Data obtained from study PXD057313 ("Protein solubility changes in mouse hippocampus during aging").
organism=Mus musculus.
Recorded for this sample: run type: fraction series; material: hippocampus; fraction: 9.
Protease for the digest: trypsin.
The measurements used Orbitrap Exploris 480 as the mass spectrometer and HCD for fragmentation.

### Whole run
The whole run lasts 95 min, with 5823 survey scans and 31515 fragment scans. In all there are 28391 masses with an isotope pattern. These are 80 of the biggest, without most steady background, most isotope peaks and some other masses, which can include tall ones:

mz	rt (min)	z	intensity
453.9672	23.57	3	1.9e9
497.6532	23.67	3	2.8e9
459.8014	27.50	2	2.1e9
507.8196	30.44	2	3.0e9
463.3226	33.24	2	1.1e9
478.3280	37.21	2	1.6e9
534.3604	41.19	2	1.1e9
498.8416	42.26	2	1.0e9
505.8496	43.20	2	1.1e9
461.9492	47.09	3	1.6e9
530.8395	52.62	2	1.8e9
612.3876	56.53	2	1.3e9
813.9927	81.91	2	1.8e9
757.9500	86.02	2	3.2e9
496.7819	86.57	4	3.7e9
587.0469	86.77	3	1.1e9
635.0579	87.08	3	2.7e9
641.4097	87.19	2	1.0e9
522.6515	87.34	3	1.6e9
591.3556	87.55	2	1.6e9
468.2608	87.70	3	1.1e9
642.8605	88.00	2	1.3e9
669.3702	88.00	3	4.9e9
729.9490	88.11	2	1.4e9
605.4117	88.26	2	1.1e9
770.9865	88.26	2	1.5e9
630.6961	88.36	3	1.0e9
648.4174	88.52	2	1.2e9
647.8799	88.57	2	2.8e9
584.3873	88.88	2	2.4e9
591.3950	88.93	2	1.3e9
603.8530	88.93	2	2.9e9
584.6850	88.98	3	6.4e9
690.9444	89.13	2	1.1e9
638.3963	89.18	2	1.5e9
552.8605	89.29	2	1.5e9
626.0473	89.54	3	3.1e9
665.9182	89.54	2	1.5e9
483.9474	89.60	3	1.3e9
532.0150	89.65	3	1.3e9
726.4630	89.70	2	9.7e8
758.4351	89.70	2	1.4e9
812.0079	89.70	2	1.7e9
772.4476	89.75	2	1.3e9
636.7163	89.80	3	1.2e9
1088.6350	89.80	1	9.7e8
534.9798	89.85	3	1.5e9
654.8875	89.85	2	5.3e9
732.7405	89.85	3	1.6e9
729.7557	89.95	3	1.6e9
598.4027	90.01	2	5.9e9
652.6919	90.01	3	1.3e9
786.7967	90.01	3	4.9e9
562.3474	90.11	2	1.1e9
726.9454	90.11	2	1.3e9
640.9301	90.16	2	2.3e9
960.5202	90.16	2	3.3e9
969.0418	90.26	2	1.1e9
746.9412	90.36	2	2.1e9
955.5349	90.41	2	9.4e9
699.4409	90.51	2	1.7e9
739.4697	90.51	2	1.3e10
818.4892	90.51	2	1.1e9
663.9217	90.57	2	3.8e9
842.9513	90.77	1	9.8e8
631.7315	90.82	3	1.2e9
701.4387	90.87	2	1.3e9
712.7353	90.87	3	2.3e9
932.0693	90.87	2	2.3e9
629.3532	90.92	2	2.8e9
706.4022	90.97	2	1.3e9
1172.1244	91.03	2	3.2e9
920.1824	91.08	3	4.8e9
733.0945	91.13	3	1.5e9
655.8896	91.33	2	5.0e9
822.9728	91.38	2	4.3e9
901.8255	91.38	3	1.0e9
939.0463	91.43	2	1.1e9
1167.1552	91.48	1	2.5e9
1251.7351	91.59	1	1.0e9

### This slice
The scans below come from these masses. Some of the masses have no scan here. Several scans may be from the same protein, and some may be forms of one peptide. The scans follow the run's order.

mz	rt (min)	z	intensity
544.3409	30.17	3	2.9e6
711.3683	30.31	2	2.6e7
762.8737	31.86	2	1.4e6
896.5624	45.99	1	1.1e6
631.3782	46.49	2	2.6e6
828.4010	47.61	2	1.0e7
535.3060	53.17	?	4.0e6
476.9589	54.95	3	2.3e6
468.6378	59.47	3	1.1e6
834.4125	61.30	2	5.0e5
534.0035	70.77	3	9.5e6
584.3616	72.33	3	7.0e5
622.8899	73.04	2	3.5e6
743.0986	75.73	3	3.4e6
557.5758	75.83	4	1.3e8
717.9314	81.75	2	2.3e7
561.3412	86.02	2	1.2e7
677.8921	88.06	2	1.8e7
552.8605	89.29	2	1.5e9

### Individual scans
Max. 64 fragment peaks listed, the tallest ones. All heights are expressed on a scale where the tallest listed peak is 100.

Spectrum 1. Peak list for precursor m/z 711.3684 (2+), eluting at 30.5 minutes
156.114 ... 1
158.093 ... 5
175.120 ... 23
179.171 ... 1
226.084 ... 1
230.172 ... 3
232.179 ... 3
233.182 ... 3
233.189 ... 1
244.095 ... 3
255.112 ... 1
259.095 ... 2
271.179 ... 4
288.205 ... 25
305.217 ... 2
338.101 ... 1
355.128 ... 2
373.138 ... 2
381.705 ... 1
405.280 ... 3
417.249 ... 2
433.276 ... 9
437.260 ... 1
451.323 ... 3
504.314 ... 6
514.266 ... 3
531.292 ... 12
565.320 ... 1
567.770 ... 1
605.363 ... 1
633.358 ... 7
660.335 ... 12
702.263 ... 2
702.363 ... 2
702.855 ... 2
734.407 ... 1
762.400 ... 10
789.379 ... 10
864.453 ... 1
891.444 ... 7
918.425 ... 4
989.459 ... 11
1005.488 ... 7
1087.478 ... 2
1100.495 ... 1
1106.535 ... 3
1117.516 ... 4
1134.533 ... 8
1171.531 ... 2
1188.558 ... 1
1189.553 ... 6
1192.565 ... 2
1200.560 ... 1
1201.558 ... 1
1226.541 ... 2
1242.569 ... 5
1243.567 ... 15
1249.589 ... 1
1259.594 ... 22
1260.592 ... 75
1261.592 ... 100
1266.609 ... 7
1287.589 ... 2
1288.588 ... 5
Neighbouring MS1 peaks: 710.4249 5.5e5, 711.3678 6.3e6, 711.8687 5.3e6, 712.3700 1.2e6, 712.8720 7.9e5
Peak assignments:
* 175.120 = y1
* 288.205 = y2
* 417.249 = y3
* 531.292 = y4
* 660.335 = y5
* 789.379 = y6
* 918.425 = y7
* 989.459 = y8
* 433.276 = b1
* 504.314 = b2
* 633.358 = b3
* 762.400 = b4
* 891.444 = b5
* 1005.488 = b6
* 1134.533 = b7
* 158.093 = y1-17
* 271.179 = y2-17
* 514.266 = y4-17
* 405.280 = a1
* 605.363 = a3
* 734.407 = a4
* 1106.535 = a7
* 702.363 = prec-18^2
* 702.855 = prec-17^2
* 355.128 = int. EEN-18
* 373.138 = int. EEN
* 305.217 = tag ion
Potential peptides: {"(+304.21)-QAEEENELR": "99%"}
Protein: Formin-like protein 2 (Fmnl2, A2APV2)

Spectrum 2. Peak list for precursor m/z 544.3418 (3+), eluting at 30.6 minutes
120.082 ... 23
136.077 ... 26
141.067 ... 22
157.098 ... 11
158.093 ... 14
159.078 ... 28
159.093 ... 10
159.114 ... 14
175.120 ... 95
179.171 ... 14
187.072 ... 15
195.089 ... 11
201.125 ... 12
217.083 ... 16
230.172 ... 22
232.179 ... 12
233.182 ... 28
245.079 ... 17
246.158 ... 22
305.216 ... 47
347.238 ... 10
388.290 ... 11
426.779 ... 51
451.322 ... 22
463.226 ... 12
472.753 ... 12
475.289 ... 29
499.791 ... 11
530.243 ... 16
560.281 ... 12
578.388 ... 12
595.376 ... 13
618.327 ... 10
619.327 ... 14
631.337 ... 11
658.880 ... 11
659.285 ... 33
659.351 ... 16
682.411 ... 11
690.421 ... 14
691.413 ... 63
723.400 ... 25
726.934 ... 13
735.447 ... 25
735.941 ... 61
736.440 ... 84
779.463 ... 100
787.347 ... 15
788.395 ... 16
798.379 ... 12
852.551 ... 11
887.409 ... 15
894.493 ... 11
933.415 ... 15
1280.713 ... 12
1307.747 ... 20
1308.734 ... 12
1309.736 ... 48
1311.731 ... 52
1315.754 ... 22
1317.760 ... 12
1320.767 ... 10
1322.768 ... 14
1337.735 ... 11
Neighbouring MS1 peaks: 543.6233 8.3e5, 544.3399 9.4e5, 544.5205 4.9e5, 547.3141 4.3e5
Peak assignments:
* 451.322 = y1
* 595.376 = y3
* 682.411 = y4
* 779.463 = y5
* 894.493 = y6
* 852.551 = b2
* 426.779 = b2^2
* 305.216 = tag ion
Potential peptides: {"(+304.21)-K(+304.21)DPSGSK(+304.21)": "90%"}
Protein: Tuftelin-interacting protein 11 (Tfip11, Q9ERA6)

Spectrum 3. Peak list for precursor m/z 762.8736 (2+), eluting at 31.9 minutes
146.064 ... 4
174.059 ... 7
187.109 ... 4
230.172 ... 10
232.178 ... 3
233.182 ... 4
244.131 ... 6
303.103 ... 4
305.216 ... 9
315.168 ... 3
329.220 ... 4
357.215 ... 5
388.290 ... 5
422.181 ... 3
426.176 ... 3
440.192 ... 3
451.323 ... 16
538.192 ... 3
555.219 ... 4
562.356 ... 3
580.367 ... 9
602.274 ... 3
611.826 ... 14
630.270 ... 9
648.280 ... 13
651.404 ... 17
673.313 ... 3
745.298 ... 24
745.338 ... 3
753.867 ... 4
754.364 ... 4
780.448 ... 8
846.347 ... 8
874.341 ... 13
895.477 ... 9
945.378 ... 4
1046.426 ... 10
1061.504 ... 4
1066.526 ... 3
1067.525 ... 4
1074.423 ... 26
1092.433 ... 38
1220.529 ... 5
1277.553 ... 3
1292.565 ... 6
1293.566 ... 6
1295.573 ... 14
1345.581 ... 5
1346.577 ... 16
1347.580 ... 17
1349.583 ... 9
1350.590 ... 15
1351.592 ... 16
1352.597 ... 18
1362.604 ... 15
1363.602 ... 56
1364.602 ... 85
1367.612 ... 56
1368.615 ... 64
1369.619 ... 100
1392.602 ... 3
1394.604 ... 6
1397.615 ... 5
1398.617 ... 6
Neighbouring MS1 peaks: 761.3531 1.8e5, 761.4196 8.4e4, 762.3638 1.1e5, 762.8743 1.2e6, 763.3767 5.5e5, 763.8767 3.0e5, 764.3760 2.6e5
Peak assignments:
* 451.323 = y1
* 580.367 = y2
* 651.404 = y3
* 780.448 = y4
* 895.477 = y5
* 611.826 = y8^2
* 174.059 = b1
* 303.103 = b2
* 630.270 = b5
* 745.298 = b6
* 874.341 = b7
* 945.378 = b8
* 1074.423 = b9
* 562.356 = y2-18
* 146.064 = a1
* 602.274 = a5
* 846.347 = a7
* 1046.426 = a9
* 753.867 = prec-18^2
* 754.364 = prec-17^2
* 305.216 = tag ion
Potential peptides: {"(+42.01)-MEGNRDEAEK(+304.21)": "99%"}
Protein: DnaJ homolog subfamily B member 14 (Dnajb14, Q149L6)

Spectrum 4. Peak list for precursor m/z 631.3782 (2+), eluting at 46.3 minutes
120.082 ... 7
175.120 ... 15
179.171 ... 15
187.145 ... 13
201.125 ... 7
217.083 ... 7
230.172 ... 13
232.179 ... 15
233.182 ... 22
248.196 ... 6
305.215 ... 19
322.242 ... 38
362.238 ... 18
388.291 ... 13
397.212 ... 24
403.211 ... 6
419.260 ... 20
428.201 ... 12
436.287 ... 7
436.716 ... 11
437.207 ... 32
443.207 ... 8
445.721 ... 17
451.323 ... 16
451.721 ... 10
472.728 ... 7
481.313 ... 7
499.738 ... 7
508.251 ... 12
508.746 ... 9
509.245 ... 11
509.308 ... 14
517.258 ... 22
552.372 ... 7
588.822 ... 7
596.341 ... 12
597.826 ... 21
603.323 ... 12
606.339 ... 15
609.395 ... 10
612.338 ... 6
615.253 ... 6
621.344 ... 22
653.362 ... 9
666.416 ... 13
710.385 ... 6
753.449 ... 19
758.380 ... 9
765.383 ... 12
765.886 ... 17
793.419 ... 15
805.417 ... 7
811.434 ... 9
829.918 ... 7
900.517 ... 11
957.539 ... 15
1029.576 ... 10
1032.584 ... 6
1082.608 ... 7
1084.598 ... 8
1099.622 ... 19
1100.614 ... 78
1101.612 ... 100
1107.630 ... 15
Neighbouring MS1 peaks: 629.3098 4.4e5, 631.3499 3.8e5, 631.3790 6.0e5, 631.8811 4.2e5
Peak assignments:
* 451.323 = y1
* 552.372 = y2
* 609.395 = y3
* 666.416 = y4
* 753.449 = y5
* 900.517 = y6
* 362.238 = b1
* 509.308 = b2
* 596.341 = b3
* 653.362 = b4
* 710.385 = b5
* 811.434 = b6
* 793.419 = b6-18
* 481.313 = a2
* 120.082 = immonium F
* 305.215 = tag ion
Potential peptides: {"(+304.21)-GFSGGTK(+304.21)": "99%"}
Protein: Tuftelin-interacting protein 11 (Tfip11, Q9ERA6)

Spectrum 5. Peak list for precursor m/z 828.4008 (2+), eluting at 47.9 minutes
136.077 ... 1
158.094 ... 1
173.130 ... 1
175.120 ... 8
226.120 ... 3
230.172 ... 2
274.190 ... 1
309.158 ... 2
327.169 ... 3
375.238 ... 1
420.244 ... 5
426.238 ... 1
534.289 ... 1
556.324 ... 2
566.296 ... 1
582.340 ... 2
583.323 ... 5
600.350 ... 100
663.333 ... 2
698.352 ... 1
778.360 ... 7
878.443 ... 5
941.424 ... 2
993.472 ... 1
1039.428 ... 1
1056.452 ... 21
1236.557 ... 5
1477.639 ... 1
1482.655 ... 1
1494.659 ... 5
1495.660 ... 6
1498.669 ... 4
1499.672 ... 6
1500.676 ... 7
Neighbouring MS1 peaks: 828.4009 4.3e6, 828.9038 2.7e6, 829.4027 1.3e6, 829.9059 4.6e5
Peak assignments:
* 175.120 = y1
* 274.190 = y2
* 375.238 = y3
* 600.350 = y5
* 878.443 = y7
* 993.472 = y8
* 1236.557 = y10
* 420.244 = b1
* 534.289 = b2
* 663.333 = b3
* 778.360 = b4
* 941.424 = b5
* 1056.452 = b6
* 158.094 = y1-17
* 582.340 = y5-18
* 583.323 = y5-17
* 698.352 = y6-17
* 1039.428 = b6-17
* 226.120 = int. PQ
* 309.158 = int. PQT-18
* 327.169 = int. PQT
* 426.238 = int. PQTV
* 136.077 = immonium Y
Potential peptides: {"(+304.21)-DNEDYDPQTVR": "99%"}
Protein: Ubiquitin carboxyl-terminal hydrolase 9X (Usp9x, P70398)

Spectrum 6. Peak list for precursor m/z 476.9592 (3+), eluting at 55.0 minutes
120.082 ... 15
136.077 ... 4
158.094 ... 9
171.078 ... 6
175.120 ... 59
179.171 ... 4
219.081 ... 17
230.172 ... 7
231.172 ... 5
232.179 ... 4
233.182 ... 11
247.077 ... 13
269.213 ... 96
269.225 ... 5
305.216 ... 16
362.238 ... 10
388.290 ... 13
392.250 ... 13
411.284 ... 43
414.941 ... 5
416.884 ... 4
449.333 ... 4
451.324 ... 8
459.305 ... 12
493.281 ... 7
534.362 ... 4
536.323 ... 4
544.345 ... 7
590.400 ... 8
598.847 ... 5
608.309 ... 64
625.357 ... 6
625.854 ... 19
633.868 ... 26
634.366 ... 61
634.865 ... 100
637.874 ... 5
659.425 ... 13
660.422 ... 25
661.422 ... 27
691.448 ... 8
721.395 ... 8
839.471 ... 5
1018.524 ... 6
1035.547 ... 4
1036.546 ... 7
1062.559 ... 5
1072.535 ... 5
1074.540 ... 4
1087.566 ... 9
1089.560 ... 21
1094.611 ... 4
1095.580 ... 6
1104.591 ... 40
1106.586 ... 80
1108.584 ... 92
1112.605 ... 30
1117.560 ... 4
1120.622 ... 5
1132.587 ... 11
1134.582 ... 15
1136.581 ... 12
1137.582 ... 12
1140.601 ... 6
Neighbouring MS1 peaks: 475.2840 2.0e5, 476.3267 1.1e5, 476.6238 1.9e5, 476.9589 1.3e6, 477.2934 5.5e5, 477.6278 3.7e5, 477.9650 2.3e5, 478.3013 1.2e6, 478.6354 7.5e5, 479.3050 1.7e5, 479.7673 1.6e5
Peak assignments:
* 175.120 = y1
* 411.284 = y4^2
* 362.238 = b1
* 493.281 = b2
* 608.309 = b3
* 721.395 = b4
* 158.094 = y1-17
* 590.400 = y2-17
* 691.448 = y3-17
* 305.216 = tag ion
Potential peptides: {"(+304.21)-GMDLTK(+304.21)R": "95%"}
Protein: Formin-like protein 2 (Fmnl2, A2APV2)

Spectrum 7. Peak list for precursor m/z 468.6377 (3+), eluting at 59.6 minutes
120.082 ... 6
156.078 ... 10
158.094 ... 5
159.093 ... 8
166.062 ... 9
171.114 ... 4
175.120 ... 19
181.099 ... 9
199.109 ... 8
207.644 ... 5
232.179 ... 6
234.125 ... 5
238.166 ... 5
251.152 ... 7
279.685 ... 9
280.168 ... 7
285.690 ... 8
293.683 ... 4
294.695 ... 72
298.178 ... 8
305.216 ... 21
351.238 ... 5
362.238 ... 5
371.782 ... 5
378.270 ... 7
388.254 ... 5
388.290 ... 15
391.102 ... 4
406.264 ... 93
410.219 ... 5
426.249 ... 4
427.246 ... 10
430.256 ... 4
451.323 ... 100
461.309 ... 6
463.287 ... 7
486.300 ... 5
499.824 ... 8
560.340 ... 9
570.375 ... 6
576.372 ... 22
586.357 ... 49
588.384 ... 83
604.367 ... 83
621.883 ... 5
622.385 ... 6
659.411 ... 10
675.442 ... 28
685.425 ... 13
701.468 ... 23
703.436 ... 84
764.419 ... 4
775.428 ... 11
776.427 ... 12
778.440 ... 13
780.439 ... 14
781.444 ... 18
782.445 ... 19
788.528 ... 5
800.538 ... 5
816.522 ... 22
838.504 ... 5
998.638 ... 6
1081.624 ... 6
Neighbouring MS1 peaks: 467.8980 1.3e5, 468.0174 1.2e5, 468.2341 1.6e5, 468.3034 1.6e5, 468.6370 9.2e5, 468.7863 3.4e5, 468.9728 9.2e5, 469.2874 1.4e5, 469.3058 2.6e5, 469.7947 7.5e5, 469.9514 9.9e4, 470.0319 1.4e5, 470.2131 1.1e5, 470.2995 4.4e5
Peak assignments:
* 451.323 = y1
* 588.384 = y2
* 294.695 = y2^2
* 701.468 = y3
* 351.238 = y3^2
* 800.538 = y4
* 998.638 = y6
* 499.824 = y6^2
* 406.264 = b1
* 604.367 = b3
* 703.436 = b4
* 816.522 = b5
* 570.375 = y2-18
* 586.357 = b3-18
* 685.425 = b4-18
* 378.270 = a1
* 576.372 = a3
* 675.442 = a4
* 788.528 = a5
* 171.114 = int. PT-28
* 181.099 = int. PT-18
* 199.109 = int. PT
* 251.152 = int. IH
* 280.168 = int. PTV-18
* 298.178 = int. PTV
* 305.216 = tag ion
Potential peptides: {"(+304.21)-TPTVIHK(+304.21)": "95%"}
Protein: GTP-binding protein 4 (Gtpbp4, Q99ME9)

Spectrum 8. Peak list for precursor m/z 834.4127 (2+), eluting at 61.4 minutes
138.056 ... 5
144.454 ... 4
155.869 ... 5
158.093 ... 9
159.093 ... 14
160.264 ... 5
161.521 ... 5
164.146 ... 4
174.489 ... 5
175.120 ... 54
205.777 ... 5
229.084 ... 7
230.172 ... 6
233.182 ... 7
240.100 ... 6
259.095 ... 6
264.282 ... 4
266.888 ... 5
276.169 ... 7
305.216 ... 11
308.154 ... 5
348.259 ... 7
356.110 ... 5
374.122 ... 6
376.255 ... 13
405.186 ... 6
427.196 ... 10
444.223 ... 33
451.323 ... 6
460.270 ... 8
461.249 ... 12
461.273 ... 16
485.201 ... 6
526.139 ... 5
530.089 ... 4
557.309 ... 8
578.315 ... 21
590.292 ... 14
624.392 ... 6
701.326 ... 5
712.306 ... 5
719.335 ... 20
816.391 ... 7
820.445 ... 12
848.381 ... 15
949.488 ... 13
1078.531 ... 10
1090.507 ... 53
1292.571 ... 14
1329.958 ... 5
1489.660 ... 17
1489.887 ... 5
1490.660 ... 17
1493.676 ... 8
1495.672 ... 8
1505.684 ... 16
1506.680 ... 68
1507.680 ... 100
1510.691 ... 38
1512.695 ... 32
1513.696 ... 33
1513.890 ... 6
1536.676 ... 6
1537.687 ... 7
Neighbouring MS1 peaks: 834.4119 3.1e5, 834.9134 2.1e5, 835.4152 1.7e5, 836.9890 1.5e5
Peak assignments:
* 175.120 = y1
* 276.169 = y2
* 461.249 = y4
* 590.292 = y5
* 719.335 = y6
* 848.381 = y7
* 1090.507 = y9
* 1292.571 = y11
* 376.255 = b1
* 578.315 = b3
* 820.445 = b5
* 949.488 = b6
* 1078.531 = b7
* 158.093 = y1-17
* 444.223 = y4-17
* 701.326 = y6-18
* 348.259 = a1
* 305.216 = tag ion
Potential peptides: {"(+304.21)-ASDLEEEENATR": "99%"}
Protein: Zinc finger CCCH domain-containing protein 18 (Zc3h18, Q0P678)

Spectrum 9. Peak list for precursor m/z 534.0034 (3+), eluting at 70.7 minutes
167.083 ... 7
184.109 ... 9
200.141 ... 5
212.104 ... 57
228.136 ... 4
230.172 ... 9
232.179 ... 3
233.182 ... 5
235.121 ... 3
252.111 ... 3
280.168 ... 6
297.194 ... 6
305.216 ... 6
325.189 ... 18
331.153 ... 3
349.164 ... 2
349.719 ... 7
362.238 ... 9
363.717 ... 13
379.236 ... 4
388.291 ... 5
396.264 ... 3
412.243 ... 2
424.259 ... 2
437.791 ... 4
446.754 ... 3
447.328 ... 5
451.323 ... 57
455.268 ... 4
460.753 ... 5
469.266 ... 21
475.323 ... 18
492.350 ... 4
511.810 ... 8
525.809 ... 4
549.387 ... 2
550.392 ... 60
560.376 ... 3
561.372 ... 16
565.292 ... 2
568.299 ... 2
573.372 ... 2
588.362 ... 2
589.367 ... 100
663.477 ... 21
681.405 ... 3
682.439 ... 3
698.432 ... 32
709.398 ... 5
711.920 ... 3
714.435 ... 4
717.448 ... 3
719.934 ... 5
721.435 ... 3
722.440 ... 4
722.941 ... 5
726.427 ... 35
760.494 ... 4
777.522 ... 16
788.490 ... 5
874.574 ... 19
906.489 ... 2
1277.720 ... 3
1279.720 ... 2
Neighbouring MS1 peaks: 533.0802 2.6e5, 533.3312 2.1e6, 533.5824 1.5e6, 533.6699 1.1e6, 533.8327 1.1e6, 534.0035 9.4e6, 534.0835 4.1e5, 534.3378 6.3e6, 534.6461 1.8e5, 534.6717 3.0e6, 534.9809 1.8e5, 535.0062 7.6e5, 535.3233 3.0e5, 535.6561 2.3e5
Peak assignments:
* 451.323 = y1
* 550.392 = y2
* 663.477 = y3
* 777.522 = y4
* 874.574 = y5
* 437.791 = y5^2
* 362.238 = b1
* 475.323 = b2
* 589.367 = b3
* 726.427 = b4
* 363.717 = b4^2
* 412.243 = b5^2
* 469.266 = b6^2
* 525.809 = b7^2
* 760.494 = y4-17
* 709.398 = b4-17
* 460.753 = b6-17^2
* 447.328 = a2
* 561.372 = a3
* 698.432 = a4
* 184.109 = int. PN-28
* 200.141 = int. LN-28
* 212.104 = int. PN
* 228.136 = int. LN
* 235.121 = int. HP
* 252.111 = int. NH
* 325.189 = int. PNI
* 349.164 = int. NHP
* 424.259 = int. PNIV
* 305.216 = tag ion
Potential peptides: {"(+304.21)-GLNHPNIVK(+304.21)": "99%"}
Protein: MAP/microtubule affinity-regulating kinase 4 (Mark4, Q8CIP4)

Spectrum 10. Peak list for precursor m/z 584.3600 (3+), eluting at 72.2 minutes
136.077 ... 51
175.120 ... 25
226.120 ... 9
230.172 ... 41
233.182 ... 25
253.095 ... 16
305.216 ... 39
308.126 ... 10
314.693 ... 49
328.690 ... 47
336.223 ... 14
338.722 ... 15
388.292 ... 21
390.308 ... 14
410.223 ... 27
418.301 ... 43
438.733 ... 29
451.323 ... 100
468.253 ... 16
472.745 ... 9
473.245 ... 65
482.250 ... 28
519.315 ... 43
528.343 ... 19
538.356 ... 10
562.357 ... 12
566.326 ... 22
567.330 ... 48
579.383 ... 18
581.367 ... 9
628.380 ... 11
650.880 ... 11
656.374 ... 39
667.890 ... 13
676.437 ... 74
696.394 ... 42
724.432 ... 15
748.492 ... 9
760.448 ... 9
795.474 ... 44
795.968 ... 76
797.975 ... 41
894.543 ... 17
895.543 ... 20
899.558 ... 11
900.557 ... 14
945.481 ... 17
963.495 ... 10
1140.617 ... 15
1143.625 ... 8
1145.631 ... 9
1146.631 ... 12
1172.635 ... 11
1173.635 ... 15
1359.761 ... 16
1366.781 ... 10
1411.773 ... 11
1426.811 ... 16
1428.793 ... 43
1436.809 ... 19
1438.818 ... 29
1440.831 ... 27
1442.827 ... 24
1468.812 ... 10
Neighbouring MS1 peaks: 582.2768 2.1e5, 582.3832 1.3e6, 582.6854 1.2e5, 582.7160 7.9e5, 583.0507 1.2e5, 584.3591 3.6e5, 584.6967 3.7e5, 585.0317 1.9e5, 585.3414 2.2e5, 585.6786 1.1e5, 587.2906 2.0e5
Peak assignments: -
Potential peptides: none found

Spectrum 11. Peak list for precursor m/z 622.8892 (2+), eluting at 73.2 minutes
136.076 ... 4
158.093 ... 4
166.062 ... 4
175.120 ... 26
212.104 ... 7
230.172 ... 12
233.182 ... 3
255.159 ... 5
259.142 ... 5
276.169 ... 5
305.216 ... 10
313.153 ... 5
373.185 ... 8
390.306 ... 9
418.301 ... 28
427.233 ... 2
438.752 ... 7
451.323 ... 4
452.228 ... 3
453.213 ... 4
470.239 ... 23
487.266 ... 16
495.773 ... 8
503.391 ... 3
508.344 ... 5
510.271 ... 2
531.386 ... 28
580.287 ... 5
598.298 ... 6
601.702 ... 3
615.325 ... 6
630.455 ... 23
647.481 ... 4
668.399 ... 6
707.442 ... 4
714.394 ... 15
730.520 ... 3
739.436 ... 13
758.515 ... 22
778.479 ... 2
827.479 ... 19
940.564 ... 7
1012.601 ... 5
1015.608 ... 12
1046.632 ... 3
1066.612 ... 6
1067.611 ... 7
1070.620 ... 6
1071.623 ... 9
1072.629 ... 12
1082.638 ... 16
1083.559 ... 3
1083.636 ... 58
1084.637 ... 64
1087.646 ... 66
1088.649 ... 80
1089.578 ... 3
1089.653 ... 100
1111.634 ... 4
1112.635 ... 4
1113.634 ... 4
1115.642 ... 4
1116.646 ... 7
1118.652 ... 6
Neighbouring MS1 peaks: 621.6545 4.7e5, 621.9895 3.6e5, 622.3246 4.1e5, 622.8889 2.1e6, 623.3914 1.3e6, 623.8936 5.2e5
Peak assignments:
* 175.120 = y1
* 276.169 = y2
* 487.266 = y4
* 615.325 = y5
* 714.394 = y6
* 827.479 = y7
* 418.301 = b1
* 531.386 = b2
* 630.455 = b3
* 758.515 = b4
* 158.093 = y1-17
* 259.142 = y2-17
* 373.185 = y3-17
* 470.239 = y4-17
* 598.298 = y5-17
* 390.306 = a1
* 503.391 = a2
* 730.520 = a4
* 313.153 = int. PNT
* 305.216 = tag ion
Potential peptides: {"(+304.21)-LIVQPNTR": "99%"}
Protein: Dipeptidyl peptidase 3 (Dpp3, Q99KK7)

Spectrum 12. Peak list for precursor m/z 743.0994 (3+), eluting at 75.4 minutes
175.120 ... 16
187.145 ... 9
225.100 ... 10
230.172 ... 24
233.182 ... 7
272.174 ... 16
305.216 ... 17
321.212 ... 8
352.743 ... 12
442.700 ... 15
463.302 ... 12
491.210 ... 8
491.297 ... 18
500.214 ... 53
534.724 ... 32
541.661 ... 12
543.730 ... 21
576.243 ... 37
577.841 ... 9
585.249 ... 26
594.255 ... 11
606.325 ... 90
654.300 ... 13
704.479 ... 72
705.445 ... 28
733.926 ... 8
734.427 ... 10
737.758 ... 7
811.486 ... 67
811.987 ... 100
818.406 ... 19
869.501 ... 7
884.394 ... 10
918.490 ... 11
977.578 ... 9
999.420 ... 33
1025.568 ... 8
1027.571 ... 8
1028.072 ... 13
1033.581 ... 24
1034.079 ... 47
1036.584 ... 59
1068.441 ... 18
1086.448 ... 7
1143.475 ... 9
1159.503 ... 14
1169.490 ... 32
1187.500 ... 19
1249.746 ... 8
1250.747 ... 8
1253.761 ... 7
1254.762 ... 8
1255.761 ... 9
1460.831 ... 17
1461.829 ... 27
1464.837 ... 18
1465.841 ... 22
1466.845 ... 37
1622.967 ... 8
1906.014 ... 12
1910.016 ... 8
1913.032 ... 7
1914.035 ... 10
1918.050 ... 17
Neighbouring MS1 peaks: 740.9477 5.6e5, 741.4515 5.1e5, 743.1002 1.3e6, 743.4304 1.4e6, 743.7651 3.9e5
Peak assignments:
* 175.120 = y1
* 272.174 = y2
* 704.479 = y3
* 352.743 = y3^2
* 977.578 = y6
* 705.445 = y7^2
* 811.486 = y9^2
* 491.297 = b1
* 606.325 = b2
* 818.406 = b4
* 463.302 = a1
* 918.490 = int. PDK(+304.21)TGD
* 305.216 = tag ion
* 811.987 = y9^2+i
Potential peptides: {"(+304.21)-WDPDK(+304.21)TGDK(+304.21)PR": "99%"}
Protein: Succinate dehydrogenase [ubiquinone] iron-sulfur subunit, mitochondrial (Sdhb, Q9CQA3)

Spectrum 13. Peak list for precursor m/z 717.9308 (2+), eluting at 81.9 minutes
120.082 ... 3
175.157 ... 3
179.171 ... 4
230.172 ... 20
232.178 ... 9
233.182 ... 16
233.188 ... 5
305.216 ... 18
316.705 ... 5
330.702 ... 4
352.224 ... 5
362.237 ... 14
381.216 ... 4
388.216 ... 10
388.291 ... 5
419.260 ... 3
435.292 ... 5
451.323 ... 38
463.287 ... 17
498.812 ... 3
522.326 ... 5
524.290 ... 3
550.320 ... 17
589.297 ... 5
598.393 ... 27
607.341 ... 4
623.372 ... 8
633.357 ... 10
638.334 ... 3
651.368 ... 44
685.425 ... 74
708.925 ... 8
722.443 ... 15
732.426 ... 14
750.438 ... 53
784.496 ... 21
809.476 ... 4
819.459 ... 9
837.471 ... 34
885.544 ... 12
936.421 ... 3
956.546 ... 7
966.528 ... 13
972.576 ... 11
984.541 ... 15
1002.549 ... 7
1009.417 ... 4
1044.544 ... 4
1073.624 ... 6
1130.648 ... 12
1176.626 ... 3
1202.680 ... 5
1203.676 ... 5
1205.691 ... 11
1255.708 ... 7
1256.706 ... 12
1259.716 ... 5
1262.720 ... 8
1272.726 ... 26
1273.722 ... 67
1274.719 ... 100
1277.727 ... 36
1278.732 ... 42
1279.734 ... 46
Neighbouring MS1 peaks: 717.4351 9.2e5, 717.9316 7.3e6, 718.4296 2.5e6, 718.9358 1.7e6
Peak assignments:
* 451.323 = y1
* 598.393 = y2
* 685.425 = y3
* 784.496 = y4
* 885.544 = y5
* 972.576 = y6
* 1073.624 = y7
* 362.237 = b1
* 463.287 = b2
* 550.320 = b3
* 651.368 = b4
* 750.438 = b5
* 837.471 = b6
* 984.541 = b7
* 633.357 = b4-18
* 732.426 = b5-18
* 819.459 = b6-18
* 966.528 = b7-18
* 435.292 = a2
* 522.326 = a3
* 623.372 = a4
* 722.443 = a5
* 809.476 = a6
* 956.546 = a7
* 708.925 = prec-18^2
* 120.082 = immonium F
* 305.216 = tag ion
Potential peptides: {"(+304.21)-GTSTVSFK(+304.21)": "99%"}
Protein: Exocyst complex component 2 (Exoc2, Q9D4H1)

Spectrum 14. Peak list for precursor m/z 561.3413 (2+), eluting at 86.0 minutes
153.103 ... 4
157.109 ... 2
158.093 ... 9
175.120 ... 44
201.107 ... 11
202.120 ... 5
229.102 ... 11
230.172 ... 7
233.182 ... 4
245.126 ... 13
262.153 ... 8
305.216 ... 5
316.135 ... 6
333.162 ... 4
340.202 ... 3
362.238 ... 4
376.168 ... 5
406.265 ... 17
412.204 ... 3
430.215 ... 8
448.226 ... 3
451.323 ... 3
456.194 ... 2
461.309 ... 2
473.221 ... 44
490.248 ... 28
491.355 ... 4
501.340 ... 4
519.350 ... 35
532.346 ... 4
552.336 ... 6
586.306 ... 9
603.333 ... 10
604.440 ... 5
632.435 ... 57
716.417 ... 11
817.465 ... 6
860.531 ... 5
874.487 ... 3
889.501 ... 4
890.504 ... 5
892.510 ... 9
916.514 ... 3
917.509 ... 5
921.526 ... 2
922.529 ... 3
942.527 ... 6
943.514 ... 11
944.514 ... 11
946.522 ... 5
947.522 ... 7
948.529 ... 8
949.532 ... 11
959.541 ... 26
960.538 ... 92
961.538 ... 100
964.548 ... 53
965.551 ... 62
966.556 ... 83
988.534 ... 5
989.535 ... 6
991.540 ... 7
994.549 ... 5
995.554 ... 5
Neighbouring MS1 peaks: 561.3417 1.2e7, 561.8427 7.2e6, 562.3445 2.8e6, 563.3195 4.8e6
Peak assignments:
* 175.120 = y1
* 262.153 = y2
* 490.248 = y4
* 603.333 = y5
* 716.417 = y6
* 406.265 = b1
* 519.350 = b2
* 632.435 = b3
* 860.531 = b5
* 157.109 = y1-18
* 158.093 = y1-17
* 245.126 = y2-17
* 376.168 = y3-17
* 473.221 = y4-17
* 586.306 = y5-17
* 501.340 = b2-18
* 491.355 = a2
* 604.440 = a3
* 552.336 = prec-18^2
* 316.135 = int. PMS
* 305.216 = tag ion
Potential peptides: {"(+304.21)-TILPMSR": "98%"}
Protein: Ubiquitin carboxyl-terminal hydrolase 9X (Usp9x, P70398)

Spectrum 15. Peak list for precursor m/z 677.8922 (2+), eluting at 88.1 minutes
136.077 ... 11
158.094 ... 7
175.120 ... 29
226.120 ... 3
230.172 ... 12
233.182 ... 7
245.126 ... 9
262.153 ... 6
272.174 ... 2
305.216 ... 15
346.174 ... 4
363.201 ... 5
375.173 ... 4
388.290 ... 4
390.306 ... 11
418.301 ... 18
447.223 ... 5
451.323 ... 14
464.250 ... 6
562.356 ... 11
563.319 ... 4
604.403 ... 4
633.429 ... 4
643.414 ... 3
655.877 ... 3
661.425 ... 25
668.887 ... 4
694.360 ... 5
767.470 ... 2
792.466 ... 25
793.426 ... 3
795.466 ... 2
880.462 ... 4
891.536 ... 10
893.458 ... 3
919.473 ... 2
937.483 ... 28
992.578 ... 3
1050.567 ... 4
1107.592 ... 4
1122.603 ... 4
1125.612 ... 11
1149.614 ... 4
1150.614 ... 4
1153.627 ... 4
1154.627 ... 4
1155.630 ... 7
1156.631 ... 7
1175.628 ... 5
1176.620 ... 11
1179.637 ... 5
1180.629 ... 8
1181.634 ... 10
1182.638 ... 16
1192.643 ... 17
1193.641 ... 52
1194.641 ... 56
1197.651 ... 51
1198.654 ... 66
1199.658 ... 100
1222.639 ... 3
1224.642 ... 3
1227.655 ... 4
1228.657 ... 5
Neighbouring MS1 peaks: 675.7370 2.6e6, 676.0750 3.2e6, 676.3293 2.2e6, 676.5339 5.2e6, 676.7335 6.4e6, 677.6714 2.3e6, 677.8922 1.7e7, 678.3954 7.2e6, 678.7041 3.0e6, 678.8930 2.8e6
Peak assignments:
* 175.120 = y1
* 262.153 = y2
* 363.201 = y3
* 464.250 = y4
* 563.319 = y5
* 694.360 = y6
* 793.426 = y7
* 880.462 = y8
* 937.483 = y9
* 418.301 = b1
* 562.356 = b3
* 661.425 = b4
* 792.466 = b5
* 891.536 = b6
* 992.578 = b7
* 158.094 = y1-17
* 245.126 = y2-17
* 346.174 = y3-17
* 447.223 = y4-17
* 919.473 = y9-18
* 643.414 = b4-18
* 390.306 = a1
* 633.429 = a4
* 668.887 = prec-18^2
* 375.173 = int. GSVM
* 305.216 = tag ion
Potential peptides: {"(+304.21)-IGSVMVTTSR": "99%"}
Protein: Late secretory pathway protein AVL9 homolog (Avl9, Q80U56)

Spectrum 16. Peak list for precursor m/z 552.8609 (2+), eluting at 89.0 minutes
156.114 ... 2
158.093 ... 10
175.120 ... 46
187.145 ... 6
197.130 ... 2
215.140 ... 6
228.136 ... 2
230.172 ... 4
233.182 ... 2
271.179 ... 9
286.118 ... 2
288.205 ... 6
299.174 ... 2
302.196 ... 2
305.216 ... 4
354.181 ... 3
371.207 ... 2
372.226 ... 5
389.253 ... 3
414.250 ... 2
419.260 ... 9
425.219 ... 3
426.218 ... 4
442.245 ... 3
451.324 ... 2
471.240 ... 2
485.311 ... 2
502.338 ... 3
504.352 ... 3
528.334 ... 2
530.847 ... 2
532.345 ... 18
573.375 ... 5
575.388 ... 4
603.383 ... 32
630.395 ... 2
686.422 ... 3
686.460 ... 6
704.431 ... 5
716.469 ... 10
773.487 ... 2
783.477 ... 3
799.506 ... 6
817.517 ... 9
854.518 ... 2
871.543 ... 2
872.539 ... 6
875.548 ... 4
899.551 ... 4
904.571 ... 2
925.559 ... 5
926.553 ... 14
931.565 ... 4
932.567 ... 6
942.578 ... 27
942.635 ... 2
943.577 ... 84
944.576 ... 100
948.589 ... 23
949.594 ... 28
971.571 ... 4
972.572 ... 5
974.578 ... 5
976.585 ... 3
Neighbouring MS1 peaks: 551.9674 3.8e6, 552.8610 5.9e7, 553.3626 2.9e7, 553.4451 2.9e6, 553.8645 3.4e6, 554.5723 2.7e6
Peak assignments:
* 175.120 = y1
* 288.205 = y2
* 389.253 = y3
* 502.338 = y4
* 573.375 = y5
* 686.460 = y6
* 419.260 = b1
* 532.345 = b2
* 603.383 = b3
* 716.469 = b4
* 817.517 = b5
* 158.093 = y1-17
* 271.179 = y2-17
* 372.226 = y3-17
* 485.311 = y4-17
* 799.506 = b5-18
* 504.352 = a2
* 575.388 = a3
* 305.216 = tag ion
Potential peptides: {"(+304.21)-NLAITLR": "99%"}
Protein: Formin-like protein 2 (Fmnl2, A2APV2) (or a close relative)

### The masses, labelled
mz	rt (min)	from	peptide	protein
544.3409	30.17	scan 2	(+304.21)-K(+304.21)DPSGSK(+304.21)	Tfip11
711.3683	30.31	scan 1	(+304.21)-QAEEENELR	Fmnl2
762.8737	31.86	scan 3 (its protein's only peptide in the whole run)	(+42.01)-MEGNRDEAEK(+304.21)	Dnajb14 (rests on one peptide)
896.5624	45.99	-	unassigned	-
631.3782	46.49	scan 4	(+304.21)-GFSGGTK(+304.21)	Tfip11
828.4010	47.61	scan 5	(+304.21)-DNEDYDPQTVR	Usp9x
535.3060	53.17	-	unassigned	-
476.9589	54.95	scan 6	(+304.21)-GMDLTK(+304.21)R	Fmnl2
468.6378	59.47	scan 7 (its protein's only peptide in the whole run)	(+304.21)-TPTVIHK(+304.21)	Gtpbp4 (rests on one peptide)
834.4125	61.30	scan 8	(+304.21)-ASDLEEEENATR	Zc3h18
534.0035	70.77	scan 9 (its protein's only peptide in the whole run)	(+304.21)-GLNHPNIVK(+304.21)	Mark4 (rests on one peptide)
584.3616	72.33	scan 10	unassigned	-
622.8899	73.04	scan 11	(+304.21)-LIVQPNTR	Dpp3
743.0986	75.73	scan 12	(+304.21)-WDPDK(+304.21)TGDK(+304.21)PR	Sdhb
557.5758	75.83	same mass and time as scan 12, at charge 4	(+304.21)-WDPDK(+304.21)TGDK(+304.21)PR	Sdhb
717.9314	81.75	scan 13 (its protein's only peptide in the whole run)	(+304.21)-GTSTVSFK(+304.21)	Exoc2 (rests on one peptide)
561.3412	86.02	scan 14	(+304.21)-TILPMSR	Usp9x
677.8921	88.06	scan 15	(+304.21)-IGSVMVTTSR	Avl9
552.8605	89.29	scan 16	(+304.21)-NLAITLR	Fmnl2 (or a close relative)

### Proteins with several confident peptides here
- Scans 1, 6 and 16: 3 peptides of Formin-like protein 2 (Fmnl2, A2APV2). These scans cover residues 700-706, 908-914 and 982-990 of its 1086 residues. 1 of the peptides could also come from a close relative.
- Scans 2 and 4: 2 peptides of Tuftelin-interacting protein 11 (Tfip11, Q9ERA6). These scans cover residues 132-138 and 228-234 of its 838 residues.
- Scans 5 and 14: 2 peptides of Ubiquitin carboxyl-terminal hydrolase 9X (Usp9x, P70398). These scans cover residues 633-643 and 873-879 of its 2559 residues.